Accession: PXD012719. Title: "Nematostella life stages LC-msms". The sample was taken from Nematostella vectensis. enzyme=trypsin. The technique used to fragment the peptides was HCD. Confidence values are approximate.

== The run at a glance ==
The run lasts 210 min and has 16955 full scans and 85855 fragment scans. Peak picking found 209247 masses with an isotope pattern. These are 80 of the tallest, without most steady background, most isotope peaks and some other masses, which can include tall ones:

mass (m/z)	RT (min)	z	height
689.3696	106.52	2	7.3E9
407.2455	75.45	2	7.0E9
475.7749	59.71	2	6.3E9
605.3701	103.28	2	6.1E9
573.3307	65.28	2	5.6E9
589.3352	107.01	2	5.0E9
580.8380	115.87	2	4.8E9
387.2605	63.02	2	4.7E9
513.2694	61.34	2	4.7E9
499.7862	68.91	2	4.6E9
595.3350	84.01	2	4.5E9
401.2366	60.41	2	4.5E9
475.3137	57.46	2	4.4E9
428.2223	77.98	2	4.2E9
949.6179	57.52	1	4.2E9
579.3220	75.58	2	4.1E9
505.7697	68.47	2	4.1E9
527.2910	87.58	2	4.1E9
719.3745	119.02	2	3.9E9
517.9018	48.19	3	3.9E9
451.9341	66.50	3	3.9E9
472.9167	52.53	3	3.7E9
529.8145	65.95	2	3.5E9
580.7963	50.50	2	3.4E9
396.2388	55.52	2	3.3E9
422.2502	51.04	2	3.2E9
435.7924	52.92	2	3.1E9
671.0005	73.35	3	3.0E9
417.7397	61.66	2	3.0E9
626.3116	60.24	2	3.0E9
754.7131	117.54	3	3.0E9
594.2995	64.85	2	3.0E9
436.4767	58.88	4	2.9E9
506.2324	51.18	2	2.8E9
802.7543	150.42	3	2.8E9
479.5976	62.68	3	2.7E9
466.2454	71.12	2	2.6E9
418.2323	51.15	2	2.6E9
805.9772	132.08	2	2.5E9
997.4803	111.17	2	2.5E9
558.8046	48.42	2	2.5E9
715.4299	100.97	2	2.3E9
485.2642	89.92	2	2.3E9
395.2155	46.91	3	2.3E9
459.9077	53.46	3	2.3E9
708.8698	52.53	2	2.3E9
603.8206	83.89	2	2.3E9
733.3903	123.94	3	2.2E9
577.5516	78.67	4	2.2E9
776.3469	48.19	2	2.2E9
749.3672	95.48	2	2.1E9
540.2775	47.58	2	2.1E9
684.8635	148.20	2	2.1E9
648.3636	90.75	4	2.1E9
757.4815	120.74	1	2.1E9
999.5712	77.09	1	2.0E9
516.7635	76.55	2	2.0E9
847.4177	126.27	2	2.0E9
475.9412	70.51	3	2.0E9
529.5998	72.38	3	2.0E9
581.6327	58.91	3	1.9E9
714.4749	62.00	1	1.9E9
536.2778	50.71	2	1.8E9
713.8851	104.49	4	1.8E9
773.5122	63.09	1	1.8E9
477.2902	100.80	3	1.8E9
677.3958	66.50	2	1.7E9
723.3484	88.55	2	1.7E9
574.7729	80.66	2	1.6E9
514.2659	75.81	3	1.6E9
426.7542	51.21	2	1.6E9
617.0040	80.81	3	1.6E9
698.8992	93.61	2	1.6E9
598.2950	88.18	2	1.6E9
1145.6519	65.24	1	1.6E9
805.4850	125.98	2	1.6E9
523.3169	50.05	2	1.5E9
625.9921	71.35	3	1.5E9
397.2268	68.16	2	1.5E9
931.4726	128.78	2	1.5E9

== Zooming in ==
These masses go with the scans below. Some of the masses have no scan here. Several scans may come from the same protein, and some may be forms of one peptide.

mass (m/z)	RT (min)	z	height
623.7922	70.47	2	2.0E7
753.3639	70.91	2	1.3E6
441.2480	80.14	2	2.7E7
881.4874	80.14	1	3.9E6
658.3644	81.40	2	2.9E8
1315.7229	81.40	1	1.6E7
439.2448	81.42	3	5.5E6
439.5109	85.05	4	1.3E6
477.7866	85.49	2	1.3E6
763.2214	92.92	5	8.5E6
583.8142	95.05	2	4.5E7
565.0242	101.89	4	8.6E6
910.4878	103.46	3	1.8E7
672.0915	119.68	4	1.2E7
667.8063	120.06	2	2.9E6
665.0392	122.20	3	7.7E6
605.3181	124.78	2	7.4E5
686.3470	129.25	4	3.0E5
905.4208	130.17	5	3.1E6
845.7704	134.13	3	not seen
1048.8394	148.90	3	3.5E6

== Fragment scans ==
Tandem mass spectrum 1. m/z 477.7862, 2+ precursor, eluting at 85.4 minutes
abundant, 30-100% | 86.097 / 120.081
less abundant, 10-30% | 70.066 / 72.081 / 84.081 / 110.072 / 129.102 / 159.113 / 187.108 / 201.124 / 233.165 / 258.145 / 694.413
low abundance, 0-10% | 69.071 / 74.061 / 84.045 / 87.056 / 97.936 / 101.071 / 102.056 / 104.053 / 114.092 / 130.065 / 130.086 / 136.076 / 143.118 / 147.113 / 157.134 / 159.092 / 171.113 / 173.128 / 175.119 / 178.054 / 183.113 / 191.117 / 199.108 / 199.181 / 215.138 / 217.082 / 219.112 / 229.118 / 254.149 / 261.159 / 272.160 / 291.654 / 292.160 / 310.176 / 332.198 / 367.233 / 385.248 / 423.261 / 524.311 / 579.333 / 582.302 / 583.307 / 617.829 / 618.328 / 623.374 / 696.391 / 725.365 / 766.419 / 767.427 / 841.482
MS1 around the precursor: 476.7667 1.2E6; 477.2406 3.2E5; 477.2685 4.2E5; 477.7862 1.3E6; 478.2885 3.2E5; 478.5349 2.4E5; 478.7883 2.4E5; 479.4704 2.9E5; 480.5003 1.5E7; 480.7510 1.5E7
Suggested sequence: IFAVTLYK [firm, 99%]
Protein: Thymidine phosphorylase (NEMVEDRAFT_v1g241446, A7RXX2)
Marked peaks:
Imm-L/I: 86.10
Imm-F: 120.08
Imm-V: 72.08
a2: 233.17
y1-H2O: 129.10
y6: 694.41
internal VT: 201.12
Imm-K-NH3: 84.08
Imm-Y: 136.08
b2: 261.16
y2: 310.18
y1: 147.11
y7: 841.48
internal AVT: 272.16
y1-NH3: 130.09
Imm-T: 74.06
y4: 524.31
internal AVT-H2O: 254.15
internal AV: 171.11
y5: 623.37
internal VT-CO: 173.13
internal FA: 219.11
internal AV-CO: 143.12
y3: 423.26
internal TL: 215.14
internal VT-H2O: 183.11
internal FA-CO: 191.12
b3: 332.20

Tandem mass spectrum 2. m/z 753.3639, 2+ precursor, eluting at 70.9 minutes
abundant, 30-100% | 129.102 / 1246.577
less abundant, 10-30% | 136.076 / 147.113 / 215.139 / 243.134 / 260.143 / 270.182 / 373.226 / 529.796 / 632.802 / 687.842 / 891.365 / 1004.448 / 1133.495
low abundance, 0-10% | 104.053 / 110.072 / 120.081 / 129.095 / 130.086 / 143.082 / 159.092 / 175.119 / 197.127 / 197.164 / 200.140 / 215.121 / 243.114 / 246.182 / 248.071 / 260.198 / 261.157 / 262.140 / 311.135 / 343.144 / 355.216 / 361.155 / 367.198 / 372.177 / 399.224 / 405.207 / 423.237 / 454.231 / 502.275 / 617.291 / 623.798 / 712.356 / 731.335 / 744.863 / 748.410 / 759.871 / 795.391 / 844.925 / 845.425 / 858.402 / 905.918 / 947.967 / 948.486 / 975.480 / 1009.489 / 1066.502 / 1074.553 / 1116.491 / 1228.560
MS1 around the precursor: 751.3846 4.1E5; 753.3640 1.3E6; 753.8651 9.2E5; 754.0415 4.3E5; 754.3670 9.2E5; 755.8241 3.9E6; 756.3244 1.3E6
Suggested sequence: MKLELC(+57.02)NYSGYK [good, 90%]
Protein: Large ribosomal subunit protein eL24 (NEMVEDRAFT_v1g247521, A7SUQ5)
Marked peaks:
y1-H2O: 129.10
y10: 1246.58
b2: 260.14
y9: 1133.50
y8: 1004.45
y1: 147.11
b3: 373.23
internal LE-CO: 215.14
y7: 891.37
y11++: 687.84
internal LE: 243.13
Imm-Y: 136.08
y1-NH3: 130.09
y4: 454.23
Imm-M: 104.05
b3-H2O: 355.22
y6: 731.34
y3: 367.20
b4: 502.28
y10++: 623.80
y5: 617.29
y10-H2O: 1228.56
b2-NH3: 243.11

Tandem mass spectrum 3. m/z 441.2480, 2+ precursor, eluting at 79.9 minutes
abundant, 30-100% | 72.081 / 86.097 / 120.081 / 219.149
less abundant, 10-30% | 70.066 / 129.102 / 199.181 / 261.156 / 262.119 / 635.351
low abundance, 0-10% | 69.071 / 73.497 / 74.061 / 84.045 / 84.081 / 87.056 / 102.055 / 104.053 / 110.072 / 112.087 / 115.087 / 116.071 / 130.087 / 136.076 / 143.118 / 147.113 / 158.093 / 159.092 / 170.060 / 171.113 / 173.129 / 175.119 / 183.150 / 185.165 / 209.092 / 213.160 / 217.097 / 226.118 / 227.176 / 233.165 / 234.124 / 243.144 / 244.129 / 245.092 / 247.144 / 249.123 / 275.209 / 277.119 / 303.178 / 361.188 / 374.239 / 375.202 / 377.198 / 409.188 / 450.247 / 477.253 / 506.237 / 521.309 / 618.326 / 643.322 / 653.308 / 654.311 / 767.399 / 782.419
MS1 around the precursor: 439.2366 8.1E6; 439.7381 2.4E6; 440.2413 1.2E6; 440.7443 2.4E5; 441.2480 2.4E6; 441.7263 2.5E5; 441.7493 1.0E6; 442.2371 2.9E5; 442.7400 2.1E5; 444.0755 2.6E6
Suggested sequence: VFNFLNK [firm, 99%]
Protein: Large ribosomal subunit protein eL24 (NEMVEDRAFT_v1g247521, A7SUQ5)
Marked peaks:
Imm-V: 72.08
Imm-L/I: 86.10
Imm-F: 120.08
a2: 219.15
y2: 261.16
y1-H2O: 129.10
internal FN: 262.12
y5: 635.35
y3: 374.24
Imm-K-NH3: 84.08
y1: 147.11
b2: 247.14
internal NFL: 375.20
y6: 782.42
y4: 521.31
internal FN-CO: 234.12
internal FNF: 409.19
y2-NH3: 244.13
Imm-N: 87.06
y1-NH3: 130.09
y5-NH3: 618.33
y2-H2O: 243.14
b3: 361.19

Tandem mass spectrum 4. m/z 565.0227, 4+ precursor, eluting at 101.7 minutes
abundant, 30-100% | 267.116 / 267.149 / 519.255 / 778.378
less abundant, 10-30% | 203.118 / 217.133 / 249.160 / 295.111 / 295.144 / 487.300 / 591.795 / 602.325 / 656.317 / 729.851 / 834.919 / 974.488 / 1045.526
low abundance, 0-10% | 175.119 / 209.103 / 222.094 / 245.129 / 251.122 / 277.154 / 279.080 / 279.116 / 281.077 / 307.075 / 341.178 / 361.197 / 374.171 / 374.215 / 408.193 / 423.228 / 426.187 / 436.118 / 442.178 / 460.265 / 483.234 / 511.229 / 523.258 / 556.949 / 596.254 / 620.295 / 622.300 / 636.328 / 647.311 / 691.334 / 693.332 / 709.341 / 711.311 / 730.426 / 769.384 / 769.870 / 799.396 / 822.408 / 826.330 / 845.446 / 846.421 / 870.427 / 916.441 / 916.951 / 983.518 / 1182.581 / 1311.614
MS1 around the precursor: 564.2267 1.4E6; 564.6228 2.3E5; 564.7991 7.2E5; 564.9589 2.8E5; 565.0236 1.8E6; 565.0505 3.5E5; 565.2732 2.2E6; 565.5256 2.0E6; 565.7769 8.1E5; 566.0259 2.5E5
Suggested sequence: FFMYLPFEHAEDKDLQAR [firm, 99%]
Protein: DUF924-domain-containing protein (NEMVEDRAFT_v1g214160, A7SLK6)
Marked peaks:
y13++: 778.38
a2: 267.15
internal MY-CO: 267.12
y13+++: 519.26
internal MY: 295.11
b2: 295.14
y14++: 834.92
y10++: 591.80
y12++: 729.85
internal YL-CO: 249.16
y4: 487.30
y9: 1045.53
y5: 602.33
y11++: 656.32
internal PF-CO: 217.13
y8: 974.49
y10: 1182.58
y1: 175.12
internal FM-CO: 251.12
y11-H2O++: 647.31
internal PFE: 374.17
y7: 845.45
y13-NH3++: 769.87
internal PF: 245.13
internal PFEH: 511.23
y3: 374.22
internal FMY: 442.18
y6: 730.43
internal FM: 279.12
b3: 426.19
y7++: 423.23
internal HA: 209.10
internal YL: 277.15
internal MYL: 408.19
y14+++: 556.95
internal PFEHAE: 711.31

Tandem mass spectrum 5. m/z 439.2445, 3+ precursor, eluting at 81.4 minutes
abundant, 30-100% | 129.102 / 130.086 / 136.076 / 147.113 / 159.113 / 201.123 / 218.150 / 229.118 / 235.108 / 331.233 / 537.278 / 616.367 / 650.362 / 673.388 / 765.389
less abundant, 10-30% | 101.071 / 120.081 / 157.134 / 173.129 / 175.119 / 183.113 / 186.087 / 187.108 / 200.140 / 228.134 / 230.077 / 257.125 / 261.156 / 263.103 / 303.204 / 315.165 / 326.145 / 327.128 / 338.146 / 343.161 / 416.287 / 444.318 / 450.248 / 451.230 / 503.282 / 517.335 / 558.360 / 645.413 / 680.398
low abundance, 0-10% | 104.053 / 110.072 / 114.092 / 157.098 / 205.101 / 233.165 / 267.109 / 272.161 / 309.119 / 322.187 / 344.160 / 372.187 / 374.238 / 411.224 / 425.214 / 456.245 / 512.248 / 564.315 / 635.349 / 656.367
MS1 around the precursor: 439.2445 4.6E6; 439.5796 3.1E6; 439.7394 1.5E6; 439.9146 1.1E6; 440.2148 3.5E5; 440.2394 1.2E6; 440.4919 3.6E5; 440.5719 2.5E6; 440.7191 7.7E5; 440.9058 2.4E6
Suggested sequence: SVQGASLDNILAK [firm, 99%]
Protein: Large ribosomal subunit protein eL24 (NEMVEDRAFT_v1g247521, A7SUQ5)
Marked peaks:
a2: 159.11
y1: 147.11
y2: 218.15
y1-H2O: 129.10
y6: 673.39
y3: 331.23
y2-NH3: 201.12
y1-NH3: 130.09
Imm-Q: 101.07
b2: 187.11
y5: 558.36
internal LDN: 343.16
y2-H2O: 200.14
b3: 315.17
y4: 444.32
internal QGA: 257.13
b4: 372.19
y6-NH3: 656.37
b6-H2O: 512.25
b5-H2O: 425.21
internal LDNI: 456.25
internal ASL: 272.16

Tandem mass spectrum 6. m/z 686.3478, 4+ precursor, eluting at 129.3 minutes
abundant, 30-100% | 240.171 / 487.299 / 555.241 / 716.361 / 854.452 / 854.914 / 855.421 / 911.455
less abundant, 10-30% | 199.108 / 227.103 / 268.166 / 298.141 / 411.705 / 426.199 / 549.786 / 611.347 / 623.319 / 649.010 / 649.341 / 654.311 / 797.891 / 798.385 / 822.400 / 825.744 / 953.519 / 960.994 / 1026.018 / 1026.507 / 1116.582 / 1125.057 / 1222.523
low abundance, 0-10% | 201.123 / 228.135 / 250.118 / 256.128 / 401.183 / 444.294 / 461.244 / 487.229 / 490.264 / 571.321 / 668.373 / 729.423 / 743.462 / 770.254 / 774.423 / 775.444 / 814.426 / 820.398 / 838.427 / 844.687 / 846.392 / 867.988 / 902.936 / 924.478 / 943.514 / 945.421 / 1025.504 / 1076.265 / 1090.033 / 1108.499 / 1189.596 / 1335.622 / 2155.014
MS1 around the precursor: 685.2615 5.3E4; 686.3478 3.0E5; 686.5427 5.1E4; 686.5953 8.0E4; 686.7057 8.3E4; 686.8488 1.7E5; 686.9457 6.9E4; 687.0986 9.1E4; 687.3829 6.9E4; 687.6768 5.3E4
Suggested sequence: (+57.02)-PIPEAQEVLNYWFGGPERDPSKR [tentative, 40%]; or none of these [tentative, 60%]
Protein: DUF924-domain-containing protein (NEMVEDRAFT_v1g214160, A7SLK6), if the peptide is right
Marked peaks:
y4: 487.30
a2: 240.17
y14++ iso1: 855.42
internal PEAQE: 555.24
y15++: 911.46
y12++: 716.36
y14++: 854.91
y13++ iso1: 798.39
b7: 822.40
internal PEA: 298.14
b2: 268.17
internal PEAQ: 426.20
internal PEAQEV: 654.31
y13++: 797.89
y19++: 1125.06
y10++: 549.79
internal PE: 227.10
y21+++: 825.74
y11++: 623.32
internal PE-CO: 199.11
y16++: 960.99
y17++: 1025.50
internal LN: 228.14
y15-NH3++: 902.94
y20++: 1189.60
y14-NH3++: 846.39
internal VLNY: 490.26

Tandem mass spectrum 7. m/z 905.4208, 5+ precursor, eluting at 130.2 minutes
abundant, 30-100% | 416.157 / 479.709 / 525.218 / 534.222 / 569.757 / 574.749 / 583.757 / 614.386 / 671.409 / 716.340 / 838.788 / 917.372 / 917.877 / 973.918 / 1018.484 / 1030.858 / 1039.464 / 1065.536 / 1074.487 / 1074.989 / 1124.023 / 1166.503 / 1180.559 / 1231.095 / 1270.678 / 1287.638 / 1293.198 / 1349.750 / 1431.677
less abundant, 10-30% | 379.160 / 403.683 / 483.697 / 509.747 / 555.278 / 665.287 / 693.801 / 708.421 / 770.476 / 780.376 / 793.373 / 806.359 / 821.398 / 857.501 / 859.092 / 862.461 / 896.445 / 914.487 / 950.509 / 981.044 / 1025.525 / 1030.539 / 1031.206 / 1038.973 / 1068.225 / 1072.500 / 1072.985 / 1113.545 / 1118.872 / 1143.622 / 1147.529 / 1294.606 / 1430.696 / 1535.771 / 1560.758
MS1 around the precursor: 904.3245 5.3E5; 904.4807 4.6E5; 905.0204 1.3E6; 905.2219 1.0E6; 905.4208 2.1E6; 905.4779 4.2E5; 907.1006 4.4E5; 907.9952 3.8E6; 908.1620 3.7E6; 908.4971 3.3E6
Suggested sequence: DHYPHGVC(+57.02)TVYGSSTDGLITIVAC(+57.02)LEDHKFEPQNFWNGR as its M+3 isotope [firm, 99%]
Protein: F-actin-capping protein subunit alpha (NEMVEDRAFT_v1g242138, A7S181)
Marked peaks:
y20++: 1231.10
b9-H2O++: 525.22
y17++ iso1: 1074.99
y18++: 1124.02
y8: 1018.48
b17++ iso1: 917.88
y21++: 1287.64
b10-H2O++: 574.75
b9++: 534.22
y17++: 1074.49
b10++: 583.76
b17++: 917.37
b10: 1166.50
b3: 416.16
b18++: 973.92
y19++: 1180.56
b11++: 665.29
y12++: 780.38
y10: 1294.61
b8++: 483.70
y16++: 1038.97
y6: 793.37
b7: 806.36
y8++: 509.75
y29+++: 1118.87
b12++: 693.80
y9: 1147.53
b7++: 403.68
y22+++: 896.45

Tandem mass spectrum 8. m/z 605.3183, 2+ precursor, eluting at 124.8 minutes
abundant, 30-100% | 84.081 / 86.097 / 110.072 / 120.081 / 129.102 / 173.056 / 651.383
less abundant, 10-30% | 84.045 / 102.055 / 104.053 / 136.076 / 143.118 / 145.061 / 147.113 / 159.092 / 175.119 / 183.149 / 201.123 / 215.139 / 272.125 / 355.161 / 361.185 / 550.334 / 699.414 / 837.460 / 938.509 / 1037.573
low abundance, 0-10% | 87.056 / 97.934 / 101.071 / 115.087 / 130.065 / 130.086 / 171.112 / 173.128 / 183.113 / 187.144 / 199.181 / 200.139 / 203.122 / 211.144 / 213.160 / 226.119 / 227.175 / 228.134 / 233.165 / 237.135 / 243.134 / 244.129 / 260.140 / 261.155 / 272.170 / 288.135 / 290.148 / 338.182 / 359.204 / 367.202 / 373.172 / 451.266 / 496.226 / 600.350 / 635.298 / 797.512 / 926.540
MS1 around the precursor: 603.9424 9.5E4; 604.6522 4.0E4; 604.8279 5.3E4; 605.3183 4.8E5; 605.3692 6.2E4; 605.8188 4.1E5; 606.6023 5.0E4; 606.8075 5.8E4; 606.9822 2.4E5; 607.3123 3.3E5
Suggested sequence: (+43.01)-EVTWTVLYR [good, 90%]
Protein: Large ribosomal subunit protein eL24 (NEMVEDRAFT_v1g247521, A7SUQ5)
Marked peaks:
Imm-L/I: 86.10
b1: 173.06
y5: 651.38
y7: 938.51
Imm-W: 159.09
y6: 837.46
Imm-E: 102.06
b2: 272.13
y1: 175.12
a1: 145.06
Imm-Y: 136.08
Imm-E-H2O: 84.05
y8: 1037.57
b3-H2O: 355.16
y4: 550.33
internal VT: 201.12
a2: 244.13
b3: 373.17
y2: 338.18
y3: 451.27
internal TW: 288.14
internal VT-H2O: 183.11
internal VL: 213.16
internal TW-CO: 260.14
internal VT-CO: 173.13

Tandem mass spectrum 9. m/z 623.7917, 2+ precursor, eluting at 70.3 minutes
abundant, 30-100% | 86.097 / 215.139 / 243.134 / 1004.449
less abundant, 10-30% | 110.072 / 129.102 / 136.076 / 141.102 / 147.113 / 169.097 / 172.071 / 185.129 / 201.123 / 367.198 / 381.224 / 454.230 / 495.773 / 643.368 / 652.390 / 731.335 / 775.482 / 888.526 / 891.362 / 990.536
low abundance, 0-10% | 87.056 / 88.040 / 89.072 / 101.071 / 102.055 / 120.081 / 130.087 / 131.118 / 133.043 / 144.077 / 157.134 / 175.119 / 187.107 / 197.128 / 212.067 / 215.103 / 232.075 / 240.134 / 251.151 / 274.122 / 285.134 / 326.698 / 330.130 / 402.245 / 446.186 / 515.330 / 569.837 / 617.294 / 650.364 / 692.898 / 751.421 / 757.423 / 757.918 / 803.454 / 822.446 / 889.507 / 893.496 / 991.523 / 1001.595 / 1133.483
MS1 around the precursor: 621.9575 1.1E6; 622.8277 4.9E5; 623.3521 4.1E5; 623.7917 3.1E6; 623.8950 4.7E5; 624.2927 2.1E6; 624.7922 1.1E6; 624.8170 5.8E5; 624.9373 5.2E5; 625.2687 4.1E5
Relative to scan 2, the neutral mass is about 259.14 Da lighter. Shared peaks include scan 2's y1, y3, y4, y5, y6, y7, y8 and y9. Moved by the same mass: scan 2's b4 to 243.13 (b2 here).
Suggested sequence: LELC(+57.02)NYSGYK [firm, 99%]
Protein: Large ribosomal subunit protein eL24 (NEMVEDRAFT_v1g247521, A7SUQ5)
Marked peaks:
Imm-L/I: 86.10
a2: 215.14
b2: 243.13
y8: 1004.45
y7: 891.36
y1-H2O: 129.10
y6: 731.34
y1: 147.11
y4: 454.23
Imm-Y: 136.08
y3: 367.20
y1-NH3: 130.09
Imm-E: 102.06
y9: 1133.48
y5: 617.29
Imm-C(cam): 133.04
Imm-N: 87.06
internal LC(+57.02): 274.12
y7++: 446.19

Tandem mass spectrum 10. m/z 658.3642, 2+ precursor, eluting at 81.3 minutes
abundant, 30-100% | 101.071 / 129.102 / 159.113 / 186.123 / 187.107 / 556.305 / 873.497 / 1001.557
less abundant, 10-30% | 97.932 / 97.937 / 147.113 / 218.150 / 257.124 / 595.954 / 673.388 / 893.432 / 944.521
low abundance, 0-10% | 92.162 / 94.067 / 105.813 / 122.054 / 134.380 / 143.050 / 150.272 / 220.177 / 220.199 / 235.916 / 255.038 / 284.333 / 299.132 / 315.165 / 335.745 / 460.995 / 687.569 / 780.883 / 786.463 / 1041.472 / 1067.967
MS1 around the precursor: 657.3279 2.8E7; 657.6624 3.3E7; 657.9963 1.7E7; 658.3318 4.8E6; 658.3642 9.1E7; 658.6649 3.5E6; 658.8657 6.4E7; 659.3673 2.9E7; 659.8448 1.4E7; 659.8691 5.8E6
The same neutral mass as scan 5, at another charge and at about the same time. The peaks in common include scan 5's b2, b3, y1, y2 and y6.
Suggested sequence: SVQGASLDNILAK [firm, 99%]
Protein: Large ribosomal subunit protein eL24 (NEMVEDRAFT_v1g247521, A7SUQ5)
Marked peaks:
y1-H2O: 129.10
a2: 159.11
y11-H2O++: 556.31
y10: 1001.56
Imm-Q: 101.07
b2: 187.11
y8: 873.50
y1: 147.11
y6: 673.39
y2: 218.15
internal QGA: 257.12
y7: 786.46
b3: 315.17

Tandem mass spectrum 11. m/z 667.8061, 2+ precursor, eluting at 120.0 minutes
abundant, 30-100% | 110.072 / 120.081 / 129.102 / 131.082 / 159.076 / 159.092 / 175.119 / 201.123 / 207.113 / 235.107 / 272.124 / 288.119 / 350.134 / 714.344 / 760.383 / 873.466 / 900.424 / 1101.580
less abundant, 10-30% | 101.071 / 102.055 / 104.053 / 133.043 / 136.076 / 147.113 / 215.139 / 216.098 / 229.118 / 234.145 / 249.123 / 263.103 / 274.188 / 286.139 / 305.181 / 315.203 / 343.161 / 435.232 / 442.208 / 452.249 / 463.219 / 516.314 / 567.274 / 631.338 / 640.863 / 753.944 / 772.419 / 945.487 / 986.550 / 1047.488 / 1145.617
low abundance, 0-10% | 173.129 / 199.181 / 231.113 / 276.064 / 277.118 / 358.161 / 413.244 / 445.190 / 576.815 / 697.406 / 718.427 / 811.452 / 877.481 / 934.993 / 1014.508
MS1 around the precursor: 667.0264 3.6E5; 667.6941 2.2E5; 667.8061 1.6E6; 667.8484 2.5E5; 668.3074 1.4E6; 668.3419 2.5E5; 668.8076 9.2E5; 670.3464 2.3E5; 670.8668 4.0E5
Suggested sequence: SAEFWFDFASK [firm, 99%]
Protein: DUF924-domain-containing protein (NEMVEDRAFT_v1g214160, A7SLK6)
Marked peaks:
Imm-F: 120.08
b2: 159.08
a2: 131.08
y1-H2O: 129.10
Imm-W: 159.09
y7: 900.42
b3: 288.12
y6: 714.34
Imm-E: 102.06
y1: 147.11
y8: 1047.49
y2: 234.15
y4: 452.25
y5: 567.27
y3: 305.18

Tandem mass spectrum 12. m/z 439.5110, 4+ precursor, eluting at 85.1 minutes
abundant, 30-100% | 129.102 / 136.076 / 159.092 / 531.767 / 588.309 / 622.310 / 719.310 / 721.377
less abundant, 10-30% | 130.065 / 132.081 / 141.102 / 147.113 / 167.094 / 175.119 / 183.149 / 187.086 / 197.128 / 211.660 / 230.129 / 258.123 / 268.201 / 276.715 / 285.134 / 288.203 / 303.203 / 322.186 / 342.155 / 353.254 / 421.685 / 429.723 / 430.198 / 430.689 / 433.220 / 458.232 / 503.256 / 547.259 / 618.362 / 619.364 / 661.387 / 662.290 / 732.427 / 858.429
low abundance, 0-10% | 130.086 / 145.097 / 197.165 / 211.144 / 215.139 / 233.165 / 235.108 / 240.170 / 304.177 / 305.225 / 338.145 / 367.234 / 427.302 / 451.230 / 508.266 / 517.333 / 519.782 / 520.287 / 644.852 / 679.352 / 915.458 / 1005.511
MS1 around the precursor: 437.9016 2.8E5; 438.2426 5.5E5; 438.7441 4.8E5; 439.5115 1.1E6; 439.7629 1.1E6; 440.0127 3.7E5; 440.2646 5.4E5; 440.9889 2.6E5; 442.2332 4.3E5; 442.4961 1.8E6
Suggested sequence: LARVVPVVELGGEAFAK [speculative, 30%]; or none of these [fair, 70%]
Protein: Protein unc-79 homolog (NEMVEDRAFT_v1g217995, A7SV85), if the peptide is right
Marked peaks:
y6: 622.31
y1-H2O: 129.10
y1: 147.11
y1-NH3: 130.09
y7: 679.35

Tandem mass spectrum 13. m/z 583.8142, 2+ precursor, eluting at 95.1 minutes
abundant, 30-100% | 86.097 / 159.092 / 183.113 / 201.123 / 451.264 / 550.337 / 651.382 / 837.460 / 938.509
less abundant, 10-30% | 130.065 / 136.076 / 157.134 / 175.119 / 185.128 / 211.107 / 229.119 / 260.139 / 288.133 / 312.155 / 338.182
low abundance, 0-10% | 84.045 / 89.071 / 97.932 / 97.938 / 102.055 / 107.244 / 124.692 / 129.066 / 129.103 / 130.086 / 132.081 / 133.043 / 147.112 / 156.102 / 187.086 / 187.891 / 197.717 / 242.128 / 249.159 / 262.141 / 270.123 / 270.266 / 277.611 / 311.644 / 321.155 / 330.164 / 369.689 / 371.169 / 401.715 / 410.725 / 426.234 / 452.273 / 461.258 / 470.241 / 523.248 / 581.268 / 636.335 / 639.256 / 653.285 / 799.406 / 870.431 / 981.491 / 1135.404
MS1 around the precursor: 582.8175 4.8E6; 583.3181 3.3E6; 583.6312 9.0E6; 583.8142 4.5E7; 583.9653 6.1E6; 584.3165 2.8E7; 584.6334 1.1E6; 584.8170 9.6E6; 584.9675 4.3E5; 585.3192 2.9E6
Against scan 8, this peptide measures about 43.01 Da lighter. Recurring here: scan 8's y1, y2, y3, y4, y5, y6 and y7. Shifted by that mass: scan 8's b2 to 229.12, b3 to 330.16.
Suggested sequence: EVTWTVLYR [firm, 99%]
Protein: Large ribosomal subunit protein eL24 (NEMVEDRAFT_v1g247521, A7SUQ5)
Marked peaks:
y5: 651.38
a2: 201.12
y7: 938.51
Imm-W: 159.09
Imm-L/I: 86.10
y6: 837.46
y4: 550.34
y3: 451.26
b3-H2O: 312.16
internal TW-CO: 260.14
y1: 175.12
b2: 229.12
internal TW: 288.13
b2-H2O: 211.11
y2: 338.18
Imm-Y: 136.08
internal TW-H2O: 270.12
y6-NH3++: 410.73
y2-NH3: 321.16
Imm-E-H2O: 84.05
a1: 102.06
b3: 330.16

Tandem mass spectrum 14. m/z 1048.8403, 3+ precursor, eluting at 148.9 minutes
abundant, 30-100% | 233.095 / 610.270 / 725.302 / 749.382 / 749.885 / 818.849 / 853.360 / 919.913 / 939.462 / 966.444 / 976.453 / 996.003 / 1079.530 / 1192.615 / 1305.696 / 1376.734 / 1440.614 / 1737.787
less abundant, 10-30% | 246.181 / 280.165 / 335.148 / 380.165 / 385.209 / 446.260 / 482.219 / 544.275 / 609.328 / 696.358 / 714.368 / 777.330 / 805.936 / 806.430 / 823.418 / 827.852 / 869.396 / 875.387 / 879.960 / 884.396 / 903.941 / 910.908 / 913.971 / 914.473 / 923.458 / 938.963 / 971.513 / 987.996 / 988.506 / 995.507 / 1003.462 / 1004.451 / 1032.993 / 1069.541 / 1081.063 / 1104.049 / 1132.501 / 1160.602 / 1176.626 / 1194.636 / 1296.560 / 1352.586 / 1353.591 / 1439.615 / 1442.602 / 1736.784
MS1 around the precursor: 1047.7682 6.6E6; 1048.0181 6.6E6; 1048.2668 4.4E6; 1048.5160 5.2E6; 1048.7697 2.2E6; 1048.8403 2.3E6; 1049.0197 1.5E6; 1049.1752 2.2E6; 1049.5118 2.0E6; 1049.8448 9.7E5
Suggested sequence: NDELKHWEEDADATLALIILQDQFC(+57.02)R as its M+1 isotope [firm, 99%]
Protein: DUF924-domain-containing protein (NEMVEDRAFT_v1g214160, A7SLK6)
Marked peaks:
y8: 1079.53
y7: 966.44
y6: 853.36
y9: 1192.62
b16++: 919.91
y5: 725.30
b17++: 976.45
y10: 1305.70
y4: 610.27
y11: 1376.73
b14-H2O++: 818.85
b15-H2O++: 875.39
b18++: 1032.99
b15++: 884.40
b16-H2O++: 910.91
y15-H2O++: 879.96
b14++: 827.85
y2: 335.15
y3: 482.22
b13++: 777.33

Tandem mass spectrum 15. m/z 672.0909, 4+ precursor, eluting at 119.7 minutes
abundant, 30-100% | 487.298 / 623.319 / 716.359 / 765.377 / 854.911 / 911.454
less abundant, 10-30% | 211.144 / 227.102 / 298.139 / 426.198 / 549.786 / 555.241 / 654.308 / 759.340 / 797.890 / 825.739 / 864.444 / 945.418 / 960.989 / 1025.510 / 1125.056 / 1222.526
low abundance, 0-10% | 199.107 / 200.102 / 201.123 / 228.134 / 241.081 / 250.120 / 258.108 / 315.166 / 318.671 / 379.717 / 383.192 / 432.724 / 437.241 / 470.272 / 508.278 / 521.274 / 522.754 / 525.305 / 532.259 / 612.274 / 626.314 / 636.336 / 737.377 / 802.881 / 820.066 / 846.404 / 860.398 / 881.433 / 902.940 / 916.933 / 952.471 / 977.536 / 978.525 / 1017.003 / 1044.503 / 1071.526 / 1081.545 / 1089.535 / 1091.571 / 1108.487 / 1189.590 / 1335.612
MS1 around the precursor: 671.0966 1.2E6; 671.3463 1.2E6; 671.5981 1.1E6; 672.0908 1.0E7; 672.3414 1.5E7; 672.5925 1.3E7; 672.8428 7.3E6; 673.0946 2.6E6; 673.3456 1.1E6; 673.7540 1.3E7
Suggested sequence: PIPEAQEVLNYWFGGPERDPSKR [firm, 99%]
Protein: DUF924-domain-containing protein (NEMVEDRAFT_v1g214160, A7SLK6)
Marked peaks:
y4: 487.30
y11++: 623.32
y14++: 854.91
y12++: 716.36
y15++: 911.45
b7: 765.38
y10++: 549.79
y13++: 797.89
b8: 864.44
internal PE: 227.10
internal PEAQE: 555.24
internal PEA: 298.14
internal PEAQEV: 654.31
b2: 211.14
y19++: 1125.06
y21+++: 825.74
y16++: 960.99
internal PEAQ: 426.20
y17++: 1025.51
b6: 636.34
internal PE-CO: 199.11
y14-NH3++: 846.40
y15-NH3++: 902.94
b5: 508.28
internal LN: 228.13
b10: 1091.57
y18++: 1089.54
b4: 437.24
y9++: 521.27
b9: 977.54
y13+++: 532.26
y4-NH3: 470.27
y17-NH3++: 1017.00
a7: 737.38
y16-NH3++: 952.47
internal AQ: 200.10
y10-NH3: 1081.55
internal QE: 258.11
y6++: 379.72

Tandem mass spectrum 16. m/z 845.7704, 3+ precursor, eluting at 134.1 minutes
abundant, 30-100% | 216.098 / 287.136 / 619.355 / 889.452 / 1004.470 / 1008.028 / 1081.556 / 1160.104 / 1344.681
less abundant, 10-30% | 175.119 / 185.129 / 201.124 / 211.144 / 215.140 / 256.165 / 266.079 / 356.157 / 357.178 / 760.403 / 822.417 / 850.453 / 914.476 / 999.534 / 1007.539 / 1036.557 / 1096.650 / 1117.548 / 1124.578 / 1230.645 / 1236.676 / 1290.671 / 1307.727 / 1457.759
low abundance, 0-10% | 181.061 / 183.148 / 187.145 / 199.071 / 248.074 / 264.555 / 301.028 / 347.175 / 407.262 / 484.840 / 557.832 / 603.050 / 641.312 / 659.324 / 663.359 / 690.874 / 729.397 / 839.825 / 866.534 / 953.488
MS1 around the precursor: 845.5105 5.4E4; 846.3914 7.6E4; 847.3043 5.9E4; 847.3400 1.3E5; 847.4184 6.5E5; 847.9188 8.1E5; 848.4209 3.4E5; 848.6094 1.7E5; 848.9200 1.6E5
Suggested sequence: SQASFSVQELINLLDGGKQNTER as its M+1 isotope [firm, 99%]
Protein: Acyl-coenzyme A oxidase (NEMVEDRAFT_v1g170851, A7SI32)
Marked peaks:
b2: 216.10
y8: 889.45
y21++: 1160.10
y12: 1344.68
y9: 1004.47
b3: 287.14
y10: 1117.55
y11: 1230.65
y1: 175.12
y13: 1457.76
y20++: 1124.58
b4-H2O: 356.16
b19-H2O++: 999.53
y18++: 1007.54
y16++: 914.48
y15++: 850.45
internal VQE: 357.18
y13++: 729.40
b2-NH3: 199.07

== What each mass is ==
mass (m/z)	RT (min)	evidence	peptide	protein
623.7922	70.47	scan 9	LELC(+57.02)NYSGYK	Large ribosomal subunit protein eL24 (A7SUQ5)
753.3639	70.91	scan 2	MKLELC(+57.02)NYSGYK	Large ribosomal subunit protein eL24 (A7SUQ5)
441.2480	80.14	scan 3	VFNFLNK	Large ribosomal subunit protein eL24 (A7SUQ5)
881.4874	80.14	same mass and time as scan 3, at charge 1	VFNFLNK	Large ribosomal subunit protein eL24 (A7SUQ5)
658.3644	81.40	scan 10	SVQGASLDNILAK	Large ribosomal subunit protein eL24 (A7SUQ5)
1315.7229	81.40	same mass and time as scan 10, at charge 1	SVQGASLDNILAK	Large ribosomal subunit protein eL24 (A7SUQ5)
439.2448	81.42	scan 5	SVQGASLDNILAK	Large ribosomal subunit protein eL24 (A7SUQ5)
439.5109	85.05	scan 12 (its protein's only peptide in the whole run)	LARVVPVVELGGEAFAK (only a guess)	Protein unc-79 homolog (A7SV85), if the peptide is right (rests on one peptide)
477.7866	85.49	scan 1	IFAVTLYK	Thymidine phosphorylase (A7RXX2)
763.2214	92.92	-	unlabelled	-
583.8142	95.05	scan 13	EVTWTVLYR	Large ribosomal subunit protein eL24 (A7SUQ5)
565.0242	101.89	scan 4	FFMYLPFEHAEDKDLQAR	DUF924-domain-containing protein (A7SLK6)
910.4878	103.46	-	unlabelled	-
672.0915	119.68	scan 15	PIPEAQEVLNYWFGGPERDPSKR	DUF924-domain-containing protein (A7SLK6)
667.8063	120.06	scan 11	SAEFWFDFASK	DUF924-domain-containing protein (A7SLK6)
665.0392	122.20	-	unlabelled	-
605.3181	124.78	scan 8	(+43.01)-EVTWTVLYR	Large ribosomal subunit protein eL24 (A7SUQ5)
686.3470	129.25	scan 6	(+57.02)-PIPEAQEVLNYWFGGPERDPSKR (only a guess)	DUF924-domain-containing protein (A7SLK6), if the peptide is right
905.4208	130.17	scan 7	DHYPHGVC(+57.02)TVYGSSTDGLITIVAC(+57.02)LEDHKFEPQNFWNGR as its M+3 isotope	F-actin-capping protein subunit alpha (A7S181)
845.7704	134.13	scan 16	SQASFSVQELINLLDGGKQNTER as its M+1 isotope	Acyl-coenzyme A oxidase (A7SI32)
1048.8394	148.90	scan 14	NDELKHWEEDADATLALIILQDQFC(+57.02)R as its M+1 isotope	DUF924-domain-containing protein (A7SLK6)

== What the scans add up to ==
- Scans 2, 3, 5, 8, 9, 10 and 13: 5 peptides of Large ribosomal subunit protein eL24 (NEMVEDRAFT_v1g247521, A7SUQ5). These scans cover residues 1-12, 28-34, 48-56 and 81-93 of its 154 residues.
- Scans 4, 11, 14 and 15: 4 peptides of DUF924-domain-containing protein (NEMVEDRAFT_v1g214160, A7SLK6). These scans cover residues 2-24, 103-128, 168-185 and 205-215 of its 254 residues. Scan 6 may belong here too.